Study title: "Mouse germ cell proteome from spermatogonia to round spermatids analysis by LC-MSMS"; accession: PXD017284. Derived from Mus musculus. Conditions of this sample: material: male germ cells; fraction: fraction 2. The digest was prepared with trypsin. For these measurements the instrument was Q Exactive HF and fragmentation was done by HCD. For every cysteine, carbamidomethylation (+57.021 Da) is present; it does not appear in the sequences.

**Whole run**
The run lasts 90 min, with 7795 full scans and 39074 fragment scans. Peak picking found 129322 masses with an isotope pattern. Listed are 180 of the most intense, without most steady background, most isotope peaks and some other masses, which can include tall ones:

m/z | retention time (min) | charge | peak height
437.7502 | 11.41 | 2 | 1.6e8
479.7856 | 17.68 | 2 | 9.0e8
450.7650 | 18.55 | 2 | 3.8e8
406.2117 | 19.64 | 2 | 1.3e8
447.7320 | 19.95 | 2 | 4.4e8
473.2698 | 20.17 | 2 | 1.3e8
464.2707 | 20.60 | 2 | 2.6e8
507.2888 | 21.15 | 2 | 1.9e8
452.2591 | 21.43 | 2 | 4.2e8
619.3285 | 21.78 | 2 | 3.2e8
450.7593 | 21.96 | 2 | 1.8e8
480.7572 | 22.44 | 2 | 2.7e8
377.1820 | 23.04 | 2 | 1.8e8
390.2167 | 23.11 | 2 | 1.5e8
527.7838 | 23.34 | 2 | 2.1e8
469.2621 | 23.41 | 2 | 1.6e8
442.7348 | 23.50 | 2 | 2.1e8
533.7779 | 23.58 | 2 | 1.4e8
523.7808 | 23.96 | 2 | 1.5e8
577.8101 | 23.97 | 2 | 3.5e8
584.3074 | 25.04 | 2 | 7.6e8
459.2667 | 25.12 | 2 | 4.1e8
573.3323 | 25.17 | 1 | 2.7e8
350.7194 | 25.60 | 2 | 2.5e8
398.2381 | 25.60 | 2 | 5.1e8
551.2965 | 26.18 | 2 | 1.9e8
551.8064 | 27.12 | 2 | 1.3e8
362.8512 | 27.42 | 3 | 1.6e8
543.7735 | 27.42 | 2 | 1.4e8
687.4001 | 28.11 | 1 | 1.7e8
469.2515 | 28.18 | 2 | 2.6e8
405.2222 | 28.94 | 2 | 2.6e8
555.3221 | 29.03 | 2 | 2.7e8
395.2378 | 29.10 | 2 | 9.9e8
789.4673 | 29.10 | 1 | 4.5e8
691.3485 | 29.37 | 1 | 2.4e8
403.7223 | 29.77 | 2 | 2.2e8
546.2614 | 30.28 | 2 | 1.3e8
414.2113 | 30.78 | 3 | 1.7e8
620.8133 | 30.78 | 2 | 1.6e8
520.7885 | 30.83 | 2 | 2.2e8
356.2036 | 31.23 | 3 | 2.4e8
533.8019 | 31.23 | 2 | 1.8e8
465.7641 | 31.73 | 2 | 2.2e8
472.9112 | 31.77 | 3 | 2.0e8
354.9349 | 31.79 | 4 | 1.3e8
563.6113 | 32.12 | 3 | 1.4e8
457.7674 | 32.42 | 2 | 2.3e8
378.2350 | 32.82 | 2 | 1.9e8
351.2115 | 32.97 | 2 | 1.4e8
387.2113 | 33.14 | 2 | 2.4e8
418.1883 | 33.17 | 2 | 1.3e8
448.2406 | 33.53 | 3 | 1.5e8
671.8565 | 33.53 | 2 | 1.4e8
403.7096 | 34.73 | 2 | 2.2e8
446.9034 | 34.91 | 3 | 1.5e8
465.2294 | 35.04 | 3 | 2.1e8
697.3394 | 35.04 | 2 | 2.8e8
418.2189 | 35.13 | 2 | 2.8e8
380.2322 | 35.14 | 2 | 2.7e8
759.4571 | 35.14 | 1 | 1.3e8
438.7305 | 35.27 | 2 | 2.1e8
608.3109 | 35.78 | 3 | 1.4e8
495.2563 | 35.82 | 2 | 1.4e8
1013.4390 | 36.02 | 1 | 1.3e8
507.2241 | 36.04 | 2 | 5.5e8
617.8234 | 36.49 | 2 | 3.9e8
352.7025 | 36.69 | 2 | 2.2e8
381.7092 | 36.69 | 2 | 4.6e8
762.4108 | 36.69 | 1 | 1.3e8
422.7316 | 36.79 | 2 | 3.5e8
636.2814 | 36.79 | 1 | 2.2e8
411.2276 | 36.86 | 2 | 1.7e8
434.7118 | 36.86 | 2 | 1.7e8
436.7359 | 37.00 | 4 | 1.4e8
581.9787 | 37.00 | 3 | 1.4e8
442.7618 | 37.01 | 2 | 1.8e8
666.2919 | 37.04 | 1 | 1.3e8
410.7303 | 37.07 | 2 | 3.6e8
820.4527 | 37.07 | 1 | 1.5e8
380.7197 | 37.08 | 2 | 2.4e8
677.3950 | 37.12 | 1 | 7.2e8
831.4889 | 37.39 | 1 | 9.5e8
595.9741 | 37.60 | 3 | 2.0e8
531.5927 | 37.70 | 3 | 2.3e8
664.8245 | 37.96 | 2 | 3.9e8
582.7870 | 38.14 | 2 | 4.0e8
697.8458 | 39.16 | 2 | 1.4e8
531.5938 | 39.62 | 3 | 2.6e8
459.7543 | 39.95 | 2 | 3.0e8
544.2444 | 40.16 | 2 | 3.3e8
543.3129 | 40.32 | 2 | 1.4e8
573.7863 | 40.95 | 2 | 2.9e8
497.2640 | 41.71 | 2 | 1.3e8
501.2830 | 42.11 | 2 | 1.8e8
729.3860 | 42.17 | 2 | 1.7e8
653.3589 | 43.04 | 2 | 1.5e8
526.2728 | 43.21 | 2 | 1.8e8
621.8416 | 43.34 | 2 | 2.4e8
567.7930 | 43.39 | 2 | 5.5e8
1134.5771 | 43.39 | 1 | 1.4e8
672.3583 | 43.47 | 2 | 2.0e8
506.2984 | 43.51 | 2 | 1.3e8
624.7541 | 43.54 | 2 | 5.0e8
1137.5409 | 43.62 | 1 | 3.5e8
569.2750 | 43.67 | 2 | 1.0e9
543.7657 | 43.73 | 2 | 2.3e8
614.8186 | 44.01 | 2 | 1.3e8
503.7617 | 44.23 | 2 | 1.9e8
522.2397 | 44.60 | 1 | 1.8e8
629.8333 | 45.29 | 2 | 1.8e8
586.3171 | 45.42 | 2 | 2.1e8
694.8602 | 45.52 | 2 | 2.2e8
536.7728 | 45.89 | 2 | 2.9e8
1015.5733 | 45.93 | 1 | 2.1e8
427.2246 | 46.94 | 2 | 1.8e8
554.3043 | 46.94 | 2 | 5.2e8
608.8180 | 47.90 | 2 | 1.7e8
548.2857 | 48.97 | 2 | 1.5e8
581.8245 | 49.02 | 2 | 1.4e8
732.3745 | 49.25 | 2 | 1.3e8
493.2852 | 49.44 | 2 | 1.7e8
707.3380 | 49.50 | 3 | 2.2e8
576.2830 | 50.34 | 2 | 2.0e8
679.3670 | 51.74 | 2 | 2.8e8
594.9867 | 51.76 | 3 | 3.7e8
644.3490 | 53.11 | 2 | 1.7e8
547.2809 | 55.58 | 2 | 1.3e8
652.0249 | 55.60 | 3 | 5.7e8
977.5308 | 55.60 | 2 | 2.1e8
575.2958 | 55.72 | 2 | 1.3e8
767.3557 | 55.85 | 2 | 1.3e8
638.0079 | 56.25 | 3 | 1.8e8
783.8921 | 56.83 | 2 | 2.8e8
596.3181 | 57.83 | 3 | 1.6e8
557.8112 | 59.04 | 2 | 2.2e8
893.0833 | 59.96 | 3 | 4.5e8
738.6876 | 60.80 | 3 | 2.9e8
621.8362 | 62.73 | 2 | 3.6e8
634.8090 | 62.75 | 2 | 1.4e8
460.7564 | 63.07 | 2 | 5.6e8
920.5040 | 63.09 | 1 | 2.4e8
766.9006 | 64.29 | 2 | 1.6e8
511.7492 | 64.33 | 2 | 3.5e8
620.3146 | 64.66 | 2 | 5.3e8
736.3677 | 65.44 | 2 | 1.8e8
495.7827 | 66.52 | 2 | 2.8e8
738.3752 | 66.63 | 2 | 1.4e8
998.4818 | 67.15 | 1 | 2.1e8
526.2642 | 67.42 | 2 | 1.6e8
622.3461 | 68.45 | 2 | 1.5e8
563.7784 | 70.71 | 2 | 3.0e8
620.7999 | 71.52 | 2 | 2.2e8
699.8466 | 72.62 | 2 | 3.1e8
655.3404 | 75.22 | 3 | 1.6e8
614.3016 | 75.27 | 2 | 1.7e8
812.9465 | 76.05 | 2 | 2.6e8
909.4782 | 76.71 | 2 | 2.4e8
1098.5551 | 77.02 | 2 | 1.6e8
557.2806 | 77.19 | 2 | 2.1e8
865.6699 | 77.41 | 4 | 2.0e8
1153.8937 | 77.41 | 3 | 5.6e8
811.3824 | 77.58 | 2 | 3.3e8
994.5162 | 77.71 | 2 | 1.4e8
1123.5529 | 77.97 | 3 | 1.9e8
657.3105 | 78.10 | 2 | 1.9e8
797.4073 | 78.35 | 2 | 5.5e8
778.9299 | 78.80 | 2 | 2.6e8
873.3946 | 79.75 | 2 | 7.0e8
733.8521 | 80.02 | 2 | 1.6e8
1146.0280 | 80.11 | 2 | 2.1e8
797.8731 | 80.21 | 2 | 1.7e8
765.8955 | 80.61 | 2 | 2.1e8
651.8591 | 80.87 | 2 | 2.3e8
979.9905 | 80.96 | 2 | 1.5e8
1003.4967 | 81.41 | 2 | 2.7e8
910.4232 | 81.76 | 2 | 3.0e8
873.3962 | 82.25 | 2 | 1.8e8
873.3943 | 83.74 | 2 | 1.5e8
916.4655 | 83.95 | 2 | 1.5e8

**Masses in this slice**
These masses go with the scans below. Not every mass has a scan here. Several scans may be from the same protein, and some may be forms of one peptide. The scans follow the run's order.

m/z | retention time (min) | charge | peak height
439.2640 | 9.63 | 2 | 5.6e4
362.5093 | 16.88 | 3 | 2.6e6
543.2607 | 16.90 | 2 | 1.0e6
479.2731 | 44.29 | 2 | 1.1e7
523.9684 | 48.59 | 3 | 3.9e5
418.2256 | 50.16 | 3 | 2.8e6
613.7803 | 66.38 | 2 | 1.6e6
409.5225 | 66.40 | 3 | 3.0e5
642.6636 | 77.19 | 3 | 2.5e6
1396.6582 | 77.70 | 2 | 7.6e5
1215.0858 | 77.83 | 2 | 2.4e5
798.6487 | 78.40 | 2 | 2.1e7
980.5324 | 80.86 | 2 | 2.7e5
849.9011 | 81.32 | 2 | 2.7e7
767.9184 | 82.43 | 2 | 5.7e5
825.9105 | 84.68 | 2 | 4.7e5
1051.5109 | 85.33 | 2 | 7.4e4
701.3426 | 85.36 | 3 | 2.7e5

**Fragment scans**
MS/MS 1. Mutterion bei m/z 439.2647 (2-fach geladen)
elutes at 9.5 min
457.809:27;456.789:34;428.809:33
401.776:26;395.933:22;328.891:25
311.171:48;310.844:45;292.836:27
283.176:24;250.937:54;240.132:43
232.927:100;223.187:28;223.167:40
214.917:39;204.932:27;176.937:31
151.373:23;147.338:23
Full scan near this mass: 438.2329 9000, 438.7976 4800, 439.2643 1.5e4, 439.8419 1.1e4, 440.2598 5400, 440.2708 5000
Peaks accounted for: -
Sequence: no peptide assigned

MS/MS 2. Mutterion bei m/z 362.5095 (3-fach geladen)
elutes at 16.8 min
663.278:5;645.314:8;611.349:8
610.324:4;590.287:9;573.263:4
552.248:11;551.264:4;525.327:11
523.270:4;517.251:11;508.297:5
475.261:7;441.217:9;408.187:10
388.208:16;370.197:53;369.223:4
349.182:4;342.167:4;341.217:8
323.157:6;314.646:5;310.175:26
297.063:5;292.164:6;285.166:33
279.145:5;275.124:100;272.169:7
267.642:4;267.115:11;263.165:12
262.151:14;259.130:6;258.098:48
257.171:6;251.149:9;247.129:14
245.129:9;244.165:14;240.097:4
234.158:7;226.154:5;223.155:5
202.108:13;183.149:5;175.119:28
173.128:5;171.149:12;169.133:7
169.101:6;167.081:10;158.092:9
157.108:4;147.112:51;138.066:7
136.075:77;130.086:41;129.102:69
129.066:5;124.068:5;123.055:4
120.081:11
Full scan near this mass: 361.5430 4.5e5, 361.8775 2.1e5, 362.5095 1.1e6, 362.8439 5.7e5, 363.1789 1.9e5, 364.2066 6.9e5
Peaks accounted for:
y1	147.112
y2	310.175
y3	441.217
b2	275.124
b2^2+	138.066
b3	388.208
b4	517.251
b4^2+	259.130
b5	645.314
b5^2+	323.157
y1-18	129.102
y1-17	130.086
y2-18	292.164
y4-18	551.264
y4-17	552.248
b3-18	370.197
b5-17^2+	314.646
a2	247.129
internal HL-28	223.155
internal HL	251.149
Imm-Y	136.075
Sequence: HHLEQMYK (prob. 0.99)
From: Transmembrane protein 201 (Tmem201, A2A8U2)

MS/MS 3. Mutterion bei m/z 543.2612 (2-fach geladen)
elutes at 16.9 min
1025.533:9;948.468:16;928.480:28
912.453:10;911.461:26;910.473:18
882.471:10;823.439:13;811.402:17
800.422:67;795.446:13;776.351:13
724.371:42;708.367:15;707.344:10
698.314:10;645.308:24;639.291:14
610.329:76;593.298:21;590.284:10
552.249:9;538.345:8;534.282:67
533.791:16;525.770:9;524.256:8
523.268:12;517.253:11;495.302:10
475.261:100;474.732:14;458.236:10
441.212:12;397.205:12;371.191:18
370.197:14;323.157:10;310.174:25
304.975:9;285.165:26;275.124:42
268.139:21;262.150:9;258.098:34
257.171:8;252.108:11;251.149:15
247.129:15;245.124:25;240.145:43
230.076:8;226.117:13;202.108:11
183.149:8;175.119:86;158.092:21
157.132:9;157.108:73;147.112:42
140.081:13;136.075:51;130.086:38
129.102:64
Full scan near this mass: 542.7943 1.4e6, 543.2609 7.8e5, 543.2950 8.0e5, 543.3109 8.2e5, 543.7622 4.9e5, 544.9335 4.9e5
The same neutral mass as scan 2, at another charge and at about the same time. The peaks in common include that scan's b2, b4, b5, b5^2+, y1, y2 and y3.
Peaks accounted for:
y1	147.112
y2	310.174
y3	441.212
y5	698.314
y6	811.402
y7	948.468
y7^2+	474.732
b2	275.124
b4	517.253
b5	645.308
b5^2+	323.157
b6	776.351
y1-18	129.102
y1-17	130.086
y4-17	552.249
b3-18	370.197
a2	247.129
internal LEQ	371.191
Imm-Y	136.075
Sequence: HHLEQMYK (prob. 0.99)
From: Transmembrane protein 201 (Tmem201, A2A8U2)

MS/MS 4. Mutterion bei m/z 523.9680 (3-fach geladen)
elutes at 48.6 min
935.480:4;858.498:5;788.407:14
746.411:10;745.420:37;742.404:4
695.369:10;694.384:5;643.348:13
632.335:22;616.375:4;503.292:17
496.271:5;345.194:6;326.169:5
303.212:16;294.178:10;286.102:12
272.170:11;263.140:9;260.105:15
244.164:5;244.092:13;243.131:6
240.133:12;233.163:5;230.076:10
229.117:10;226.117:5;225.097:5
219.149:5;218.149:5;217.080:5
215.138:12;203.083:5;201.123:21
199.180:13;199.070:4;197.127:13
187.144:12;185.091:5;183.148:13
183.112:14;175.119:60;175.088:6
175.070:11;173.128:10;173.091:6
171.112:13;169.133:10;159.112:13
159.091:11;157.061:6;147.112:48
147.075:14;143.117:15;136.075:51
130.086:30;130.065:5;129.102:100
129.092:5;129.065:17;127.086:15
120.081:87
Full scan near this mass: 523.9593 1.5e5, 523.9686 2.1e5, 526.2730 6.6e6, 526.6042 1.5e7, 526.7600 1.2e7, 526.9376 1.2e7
Peaks accounted for:
y1	175.119
y2	303.212
y4	503.292
y5	632.335
y6	745.420
y7	858.498
b2-17	240.133
b2-18^2+	120.081
b6-18	694.384
b6-17	695.369
Sequence: QKVENLLLEAEKR (prob. 0.95)
From: Rho-associated protein kinase 2 (Rock2, P70336)

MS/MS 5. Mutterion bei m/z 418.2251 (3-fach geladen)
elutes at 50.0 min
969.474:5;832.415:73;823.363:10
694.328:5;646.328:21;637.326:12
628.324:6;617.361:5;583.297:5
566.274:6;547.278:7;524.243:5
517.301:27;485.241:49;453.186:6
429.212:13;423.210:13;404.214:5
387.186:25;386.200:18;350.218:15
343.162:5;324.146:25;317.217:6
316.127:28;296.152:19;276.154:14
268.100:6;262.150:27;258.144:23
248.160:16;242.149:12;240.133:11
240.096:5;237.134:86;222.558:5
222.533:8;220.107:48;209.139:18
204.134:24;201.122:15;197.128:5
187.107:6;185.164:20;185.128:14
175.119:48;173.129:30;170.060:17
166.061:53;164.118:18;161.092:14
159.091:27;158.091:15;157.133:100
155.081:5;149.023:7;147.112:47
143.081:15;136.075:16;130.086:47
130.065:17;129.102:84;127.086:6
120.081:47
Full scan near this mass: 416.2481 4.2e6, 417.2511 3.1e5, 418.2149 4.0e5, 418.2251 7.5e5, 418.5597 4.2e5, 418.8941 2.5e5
Peaks accounted for:
y1	147.112
y2	276.154
y3	404.214
y4	517.301
y6	832.415
y7	969.474
y7^2+	485.241
b2	185.128
y1-18	129.102
y1-17	130.086
y2-18	258.144
y3-18	386.200
y3-17	387.186
y5-18	628.324
a2	157.133
internal LVH	350.218
internal VHW	423.210
internal WEL	429.212
internal HWE	453.186
Imm-W	159.091
Sequence: ALVHWELQEK (prob. 0.99)
From: Spindle and centriole-associated protein 1 (Spice1, Q8C804)

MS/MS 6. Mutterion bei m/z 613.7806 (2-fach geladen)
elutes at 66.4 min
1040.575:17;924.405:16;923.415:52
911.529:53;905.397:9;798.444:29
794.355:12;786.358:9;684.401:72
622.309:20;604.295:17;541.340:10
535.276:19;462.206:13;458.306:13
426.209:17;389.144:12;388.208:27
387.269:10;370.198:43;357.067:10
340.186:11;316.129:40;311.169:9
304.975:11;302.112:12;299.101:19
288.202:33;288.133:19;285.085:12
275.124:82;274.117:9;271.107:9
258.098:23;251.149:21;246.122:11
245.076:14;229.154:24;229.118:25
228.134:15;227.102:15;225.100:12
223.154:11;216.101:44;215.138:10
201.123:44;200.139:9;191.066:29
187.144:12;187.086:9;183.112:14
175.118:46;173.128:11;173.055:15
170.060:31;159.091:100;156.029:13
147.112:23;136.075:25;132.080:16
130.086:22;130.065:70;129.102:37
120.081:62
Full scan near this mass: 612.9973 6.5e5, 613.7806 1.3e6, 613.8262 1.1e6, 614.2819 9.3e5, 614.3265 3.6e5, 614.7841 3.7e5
Peaks accounted for:
y2	191.066
b2	275.124
b3	388.208
b4	535.276
b5	622.309
b7	923.415
b7^2+	462.206
y2-18	173.055
b3-18	370.198
b5-18	604.295
b7-18	905.397
internal SWD	389.144
Imm-F	120.081
Imm-W	159.091
Sequence: HHLFSWDIDG (prob. 0.99)
From: Small G protein signaling modulator 3 (Sgsm3, Q8VCZ6)

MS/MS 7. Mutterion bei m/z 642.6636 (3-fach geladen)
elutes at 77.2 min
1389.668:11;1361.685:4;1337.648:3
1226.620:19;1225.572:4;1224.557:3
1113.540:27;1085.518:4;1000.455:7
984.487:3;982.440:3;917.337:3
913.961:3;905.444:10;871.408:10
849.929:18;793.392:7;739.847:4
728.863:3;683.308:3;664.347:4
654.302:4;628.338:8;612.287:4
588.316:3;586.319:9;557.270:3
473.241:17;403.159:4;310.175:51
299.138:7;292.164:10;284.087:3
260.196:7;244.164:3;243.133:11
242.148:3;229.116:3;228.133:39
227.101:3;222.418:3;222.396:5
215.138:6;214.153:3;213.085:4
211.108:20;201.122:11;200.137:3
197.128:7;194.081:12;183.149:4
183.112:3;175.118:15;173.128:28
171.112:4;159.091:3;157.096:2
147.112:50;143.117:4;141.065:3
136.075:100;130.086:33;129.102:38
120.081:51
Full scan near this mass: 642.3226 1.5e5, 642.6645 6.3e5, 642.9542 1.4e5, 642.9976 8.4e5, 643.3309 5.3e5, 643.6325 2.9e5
Peaks accounted for:
y1	147.112
y2	310.175
y3	473.241
y4	586.319
y10^2+	664.347
y11^2+	728.863
y12^2+	793.392
y13^2+	849.929
y14^2+	913.961
b2	228.133
y1-18	129.102
y1-17	130.086
y2-18	292.164
y14-17^2+	905.444
b2-17	211.108
a2	200.137
internal DL-28	201.122
internal QL-28	214.153
internal LE-28	215.138
internal DL	229.116
internal QL	242.148
internal LE	243.133
Imm-Y	136.075
Sequence: VQLEELRDDLELYYK (prob. 0.99)
From: Conserved oligomeric Golgi complex subunit 2 (Cog2, Q921L5)

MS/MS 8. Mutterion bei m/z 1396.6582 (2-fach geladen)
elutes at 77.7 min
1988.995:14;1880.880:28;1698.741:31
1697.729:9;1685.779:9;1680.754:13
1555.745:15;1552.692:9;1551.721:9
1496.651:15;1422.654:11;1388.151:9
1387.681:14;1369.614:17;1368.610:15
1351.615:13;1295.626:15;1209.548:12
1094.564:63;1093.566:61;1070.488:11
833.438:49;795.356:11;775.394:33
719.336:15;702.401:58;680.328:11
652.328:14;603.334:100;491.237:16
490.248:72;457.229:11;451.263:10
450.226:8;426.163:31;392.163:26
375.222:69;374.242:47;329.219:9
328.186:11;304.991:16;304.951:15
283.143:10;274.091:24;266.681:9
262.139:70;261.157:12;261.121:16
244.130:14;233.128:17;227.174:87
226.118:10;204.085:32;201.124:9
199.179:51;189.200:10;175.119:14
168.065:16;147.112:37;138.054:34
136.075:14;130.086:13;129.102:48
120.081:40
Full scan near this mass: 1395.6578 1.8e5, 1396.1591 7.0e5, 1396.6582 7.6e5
Peaks accounted for:
y1	147.112
y2	262.139
y3	375.222
y4	490.248
y5	603.334
y6	702.401
y7	833.438
y18^2+	1070.488
b2	227.174
b3	374.242
b5	652.328
b14	1698.741
y1-18	129.102
y1-17	130.086
y2-18	244.130
a2	199.179
internal PY-28	233.128
internal PY	261.121
internal LF	261.157
internal VLD	328.186
internal PYM	392.163
internal FYD	426.163
internal LDID	457.229
internal PYMVLD	719.336
Imm-F	120.081
Imm-Y	136.075
Sequence: ILFYDSEQDKEQSN(+0.98)PYMVLDIDK as its M+1 isotope (prob. 0.60); or ILFYDSEQ(+0.98)DKEQSNPYMVLDIDK as its M+1 isotope (prob. 0.25)
From: Rho-associated protein kinase 2 (Rock2, P70336)

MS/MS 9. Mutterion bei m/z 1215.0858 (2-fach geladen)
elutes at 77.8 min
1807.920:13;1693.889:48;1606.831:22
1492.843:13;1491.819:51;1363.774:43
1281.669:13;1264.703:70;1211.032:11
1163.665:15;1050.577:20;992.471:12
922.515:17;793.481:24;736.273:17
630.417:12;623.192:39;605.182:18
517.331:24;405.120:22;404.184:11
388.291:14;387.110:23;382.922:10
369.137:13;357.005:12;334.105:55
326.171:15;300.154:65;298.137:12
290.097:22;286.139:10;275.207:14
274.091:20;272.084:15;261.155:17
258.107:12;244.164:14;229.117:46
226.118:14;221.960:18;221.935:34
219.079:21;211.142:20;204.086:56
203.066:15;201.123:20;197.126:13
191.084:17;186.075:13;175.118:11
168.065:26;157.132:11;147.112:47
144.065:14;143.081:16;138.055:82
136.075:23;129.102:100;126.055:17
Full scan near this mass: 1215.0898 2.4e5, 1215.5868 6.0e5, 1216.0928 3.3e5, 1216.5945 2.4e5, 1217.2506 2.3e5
Peaks accounted for:
y1	147.112
y2	275.207
y3	388.291
y4	517.331
y5	630.417
y6	793.481
y7	922.515
y8	1050.577
y9	1163.665
y10	1264.703
y11	1363.774
y13	1491.819
y14	1606.831
y15	1693.889
b2	219.079
b3	334.105
b6	623.192
b7	736.273
y1-18	129.102
b6-18	605.182
a2	191.084
internal DSS-18	272.084
internal DSS	290.097
internal DSSD	405.120
Imm-Y	136.075
Sequence: SMDSSDLSDGAVTLQEYLELKK (prob. 0.99)
From: ARF GTPase-activating protein GIT1 (Git1, Q68FF6)

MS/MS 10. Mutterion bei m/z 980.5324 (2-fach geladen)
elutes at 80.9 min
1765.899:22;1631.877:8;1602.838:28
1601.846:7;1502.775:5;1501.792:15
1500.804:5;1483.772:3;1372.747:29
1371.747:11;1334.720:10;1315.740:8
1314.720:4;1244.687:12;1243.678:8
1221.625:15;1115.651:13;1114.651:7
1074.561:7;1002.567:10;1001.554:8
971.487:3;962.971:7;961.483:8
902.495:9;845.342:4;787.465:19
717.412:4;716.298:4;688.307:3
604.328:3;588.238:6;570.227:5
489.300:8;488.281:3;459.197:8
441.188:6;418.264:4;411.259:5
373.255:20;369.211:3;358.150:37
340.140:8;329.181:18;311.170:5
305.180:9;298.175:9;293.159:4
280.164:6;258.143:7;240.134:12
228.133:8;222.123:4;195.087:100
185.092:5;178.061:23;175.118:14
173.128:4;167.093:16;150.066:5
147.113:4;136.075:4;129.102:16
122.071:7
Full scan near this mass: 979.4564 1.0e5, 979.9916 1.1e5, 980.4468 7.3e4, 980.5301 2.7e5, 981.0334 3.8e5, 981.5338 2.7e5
Peaks accounted for:
y1	147.113
y3	305.180
y4	418.264
y5	489.300
y6	604.328
y7	717.412
y9	961.483
y10	1074.561
y11	1221.625
y12	1334.720
y15	1631.877
b2	258.143
b3	329.181
y1-18	129.102
b2-18	240.134
b3-18	311.170
Sequence: EKAPSIIFIDELDAIGTK (prob. 0.99)
From: 26S proteasome regulatory subunit 6A (Psmc3, O88685)

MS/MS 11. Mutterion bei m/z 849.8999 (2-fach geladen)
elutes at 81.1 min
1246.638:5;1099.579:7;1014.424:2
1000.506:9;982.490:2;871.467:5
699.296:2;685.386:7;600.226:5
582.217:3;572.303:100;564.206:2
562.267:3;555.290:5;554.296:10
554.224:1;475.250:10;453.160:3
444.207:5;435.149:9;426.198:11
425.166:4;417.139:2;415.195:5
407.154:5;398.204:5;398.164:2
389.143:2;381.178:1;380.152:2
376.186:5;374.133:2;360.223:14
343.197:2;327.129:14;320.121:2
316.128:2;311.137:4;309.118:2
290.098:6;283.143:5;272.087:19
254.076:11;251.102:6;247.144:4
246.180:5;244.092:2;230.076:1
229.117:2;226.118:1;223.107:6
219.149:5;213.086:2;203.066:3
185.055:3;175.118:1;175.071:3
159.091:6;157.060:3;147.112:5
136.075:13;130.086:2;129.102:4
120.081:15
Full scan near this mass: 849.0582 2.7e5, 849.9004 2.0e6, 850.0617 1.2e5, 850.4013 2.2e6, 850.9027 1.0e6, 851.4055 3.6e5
Peaks accounted for: -
Sequence: no reliable match

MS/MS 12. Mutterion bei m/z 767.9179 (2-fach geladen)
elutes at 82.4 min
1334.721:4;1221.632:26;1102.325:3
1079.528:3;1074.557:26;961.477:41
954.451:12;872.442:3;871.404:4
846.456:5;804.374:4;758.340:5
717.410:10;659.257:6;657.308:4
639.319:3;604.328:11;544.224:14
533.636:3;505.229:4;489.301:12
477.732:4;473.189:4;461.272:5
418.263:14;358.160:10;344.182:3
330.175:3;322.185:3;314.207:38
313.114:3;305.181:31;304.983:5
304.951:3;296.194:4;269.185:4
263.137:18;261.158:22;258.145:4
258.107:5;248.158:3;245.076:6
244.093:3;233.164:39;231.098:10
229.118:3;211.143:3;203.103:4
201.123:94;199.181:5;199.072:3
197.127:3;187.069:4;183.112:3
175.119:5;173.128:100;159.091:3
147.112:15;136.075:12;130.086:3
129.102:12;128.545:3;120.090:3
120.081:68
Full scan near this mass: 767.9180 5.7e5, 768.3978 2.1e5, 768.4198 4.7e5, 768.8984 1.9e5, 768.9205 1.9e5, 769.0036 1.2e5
Against scan 10, this peptide measures about 425.23 Da lighter. Shared peaks include that scan's y4, y5, y6, y7, y9, y10, y11 and y12.
Peaks accounted for:
y1	147.112
y2	248.158
y3	305.181
y4	418.263
y5	489.301
y6	604.328
y7	717.410
y8	846.456
y9	961.477
y10	1074.557
y11	1221.632
y12	1334.721
b2	201.123
b3	314.207
b4	461.272
y1-18	129.102
y1-17	130.086
b2-18	183.112
b3-18	296.194
a2	173.128
internal DA	187.069
internal ID	229.118
internal IF-28	233.164
internal DE	245.076
internal IF	261.158
internal IDE	358.160
internal DELD	473.189
internal FIDE	505.229
Imm-F	120.081
Sequence: SIIFIDELDAIGTK (prob. 0.99)
From: 26S proteasome regulatory subunit 6A (Psmc3, O88685)

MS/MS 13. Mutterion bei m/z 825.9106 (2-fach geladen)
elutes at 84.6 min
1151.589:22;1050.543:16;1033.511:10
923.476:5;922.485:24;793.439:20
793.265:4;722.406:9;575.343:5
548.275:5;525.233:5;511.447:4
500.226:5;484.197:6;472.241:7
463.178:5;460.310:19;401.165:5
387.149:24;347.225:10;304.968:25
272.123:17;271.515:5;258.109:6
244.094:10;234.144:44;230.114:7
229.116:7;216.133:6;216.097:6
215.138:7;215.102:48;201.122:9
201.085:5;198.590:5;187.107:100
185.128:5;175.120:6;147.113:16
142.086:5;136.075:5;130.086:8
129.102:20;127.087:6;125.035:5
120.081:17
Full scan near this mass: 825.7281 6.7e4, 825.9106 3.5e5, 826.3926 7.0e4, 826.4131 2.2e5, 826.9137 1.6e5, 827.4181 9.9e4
Peaks accounted for:
y1	147.113
y2	234.144
y3	347.225
y4	460.310
y5	575.343
y6	722.406
y7	793.439
y8	922.485
y9	1050.543
y10	1151.589
b2	215.102
b3	272.123
b4	387.149
y1-18	129.102
y1-17	130.086
y2-18	216.133
y9-17	1033.511
a2	187.107
internal EA	201.085
internal IS	201.122
internal LT	215.138
internal DL	229.116
internal TQ	230.114
internal QE	258.109
internal EAFD	463.178
internal LTQE	472.241
Imm-F	120.081
Sequence: DVGDLTQEAFDLISK (prob. 0.99)
From: Geminin (Gmnn, O88513)

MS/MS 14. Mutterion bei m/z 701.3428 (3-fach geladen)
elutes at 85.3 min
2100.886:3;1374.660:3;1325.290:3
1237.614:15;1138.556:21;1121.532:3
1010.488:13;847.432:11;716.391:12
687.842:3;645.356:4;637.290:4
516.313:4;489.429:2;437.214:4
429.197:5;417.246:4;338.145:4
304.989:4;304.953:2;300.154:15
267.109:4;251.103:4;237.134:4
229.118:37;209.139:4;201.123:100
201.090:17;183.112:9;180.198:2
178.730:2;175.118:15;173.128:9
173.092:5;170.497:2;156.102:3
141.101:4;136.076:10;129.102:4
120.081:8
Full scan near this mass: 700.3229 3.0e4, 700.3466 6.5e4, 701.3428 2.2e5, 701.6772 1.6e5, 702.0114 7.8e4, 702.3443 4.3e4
Peaks accounted for:
y1	175.118
y3	417.246
y4	516.313
y5	645.356
y6	716.391
y7	847.432
y8	1010.488
y9	1138.556
y10	1237.614
y11^2+	687.842
b2	229.118
b3	300.154
b4	429.197
y9-17	1121.532
a2	201.123
internal HV-28	209.139
internal HV	237.134
internal EH	267.109
internal AEH	338.145
internal VAEH	437.214
Imm-Y	136.076
Sequence: DLAEVAEHVQYMAEVIER (prob. 0.99)
From: Geminin (Gmnn, O88513)

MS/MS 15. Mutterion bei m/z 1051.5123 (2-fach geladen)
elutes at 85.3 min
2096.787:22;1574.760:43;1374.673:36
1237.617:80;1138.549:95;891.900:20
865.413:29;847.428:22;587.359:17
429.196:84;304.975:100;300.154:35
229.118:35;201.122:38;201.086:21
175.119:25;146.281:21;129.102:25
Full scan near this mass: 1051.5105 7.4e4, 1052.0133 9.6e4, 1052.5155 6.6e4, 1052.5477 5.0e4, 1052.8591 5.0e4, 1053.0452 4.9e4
The same neutral mass as scan 14, in a different charge state and at about the same time. Recurring here: scan 14's b2, b3, b4, y1, y7, y9 and y10.
Peaks accounted for:
y1	175.119
y7	847.428
y9	1138.549
y10	1237.617
y11	1374.673
y13	1574.760
b2	229.118
b3	300.154
b4	429.196
b8	865.413
a2	201.122
internal AE	201.086
Sequence: DLAEVAEHVQYMAEVIER (prob. 0.99)
From: Geminin (Gmnn, O88513)

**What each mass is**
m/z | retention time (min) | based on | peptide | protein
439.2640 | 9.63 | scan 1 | unassigned | -
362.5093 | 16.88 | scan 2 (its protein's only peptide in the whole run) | HHLEQMYK | Tmem201 (rests on one peptide)
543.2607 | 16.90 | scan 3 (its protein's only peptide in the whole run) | HHLEQMYK | Tmem201 (rests on one peptide)
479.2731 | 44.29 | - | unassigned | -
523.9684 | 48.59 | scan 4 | QKVENLLLEAEKR | Rock2
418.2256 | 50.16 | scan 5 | ALVHWELQEK | Spice1
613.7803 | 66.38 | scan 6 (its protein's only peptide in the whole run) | HHLFSWDIDG | Sgsm3 (rests on one peptide)
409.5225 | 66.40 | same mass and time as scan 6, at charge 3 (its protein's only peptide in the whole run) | HHLFSWDIDG | Sgsm3 (rests on one peptide)
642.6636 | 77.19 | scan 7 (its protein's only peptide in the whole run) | VQLEELRDDLELYYK | Cog2 (rests on one peptide)
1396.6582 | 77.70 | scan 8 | ILFYDSEQDKEQSN(+0.98)PYMVLDIDK as its M+1 isotope (uncertain) | Rock2
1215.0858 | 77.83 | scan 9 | SMDSSDLSDGAVTLQEYLELKK | Git1
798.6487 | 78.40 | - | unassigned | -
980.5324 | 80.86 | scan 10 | EKAPSIIFIDELDAIGTK | Psmc3
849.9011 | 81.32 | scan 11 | unassigned | -
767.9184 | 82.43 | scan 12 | SIIFIDELDAIGTK | Psmc3
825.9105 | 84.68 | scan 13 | DVGDLTQEAFDLISK | Gmnn
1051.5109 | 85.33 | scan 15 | DLAEVAEHVQYMAEVIER | Gmnn
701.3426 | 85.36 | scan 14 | DLAEVAEHVQYMAEVIER | Gmnn

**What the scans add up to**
- Scans 4 and 8: 2 peptides of Rho-associated protein kinase 2 (Rock2, P70336). These scans cover residues 748-760 and 1182-1204 of its 1388 residues.
- Scans 10 and 12: 2 peptides of 26S proteasome regulatory subunit 6A (Psmc3, O88685). These scans cover residues 280-297 of its 442 residues.
- Scans 13, 14 and 15: 2 peptides of Geminin (Gmnn, O88513). These scans cover residues 74-88 and 137-154 of its 206 residues.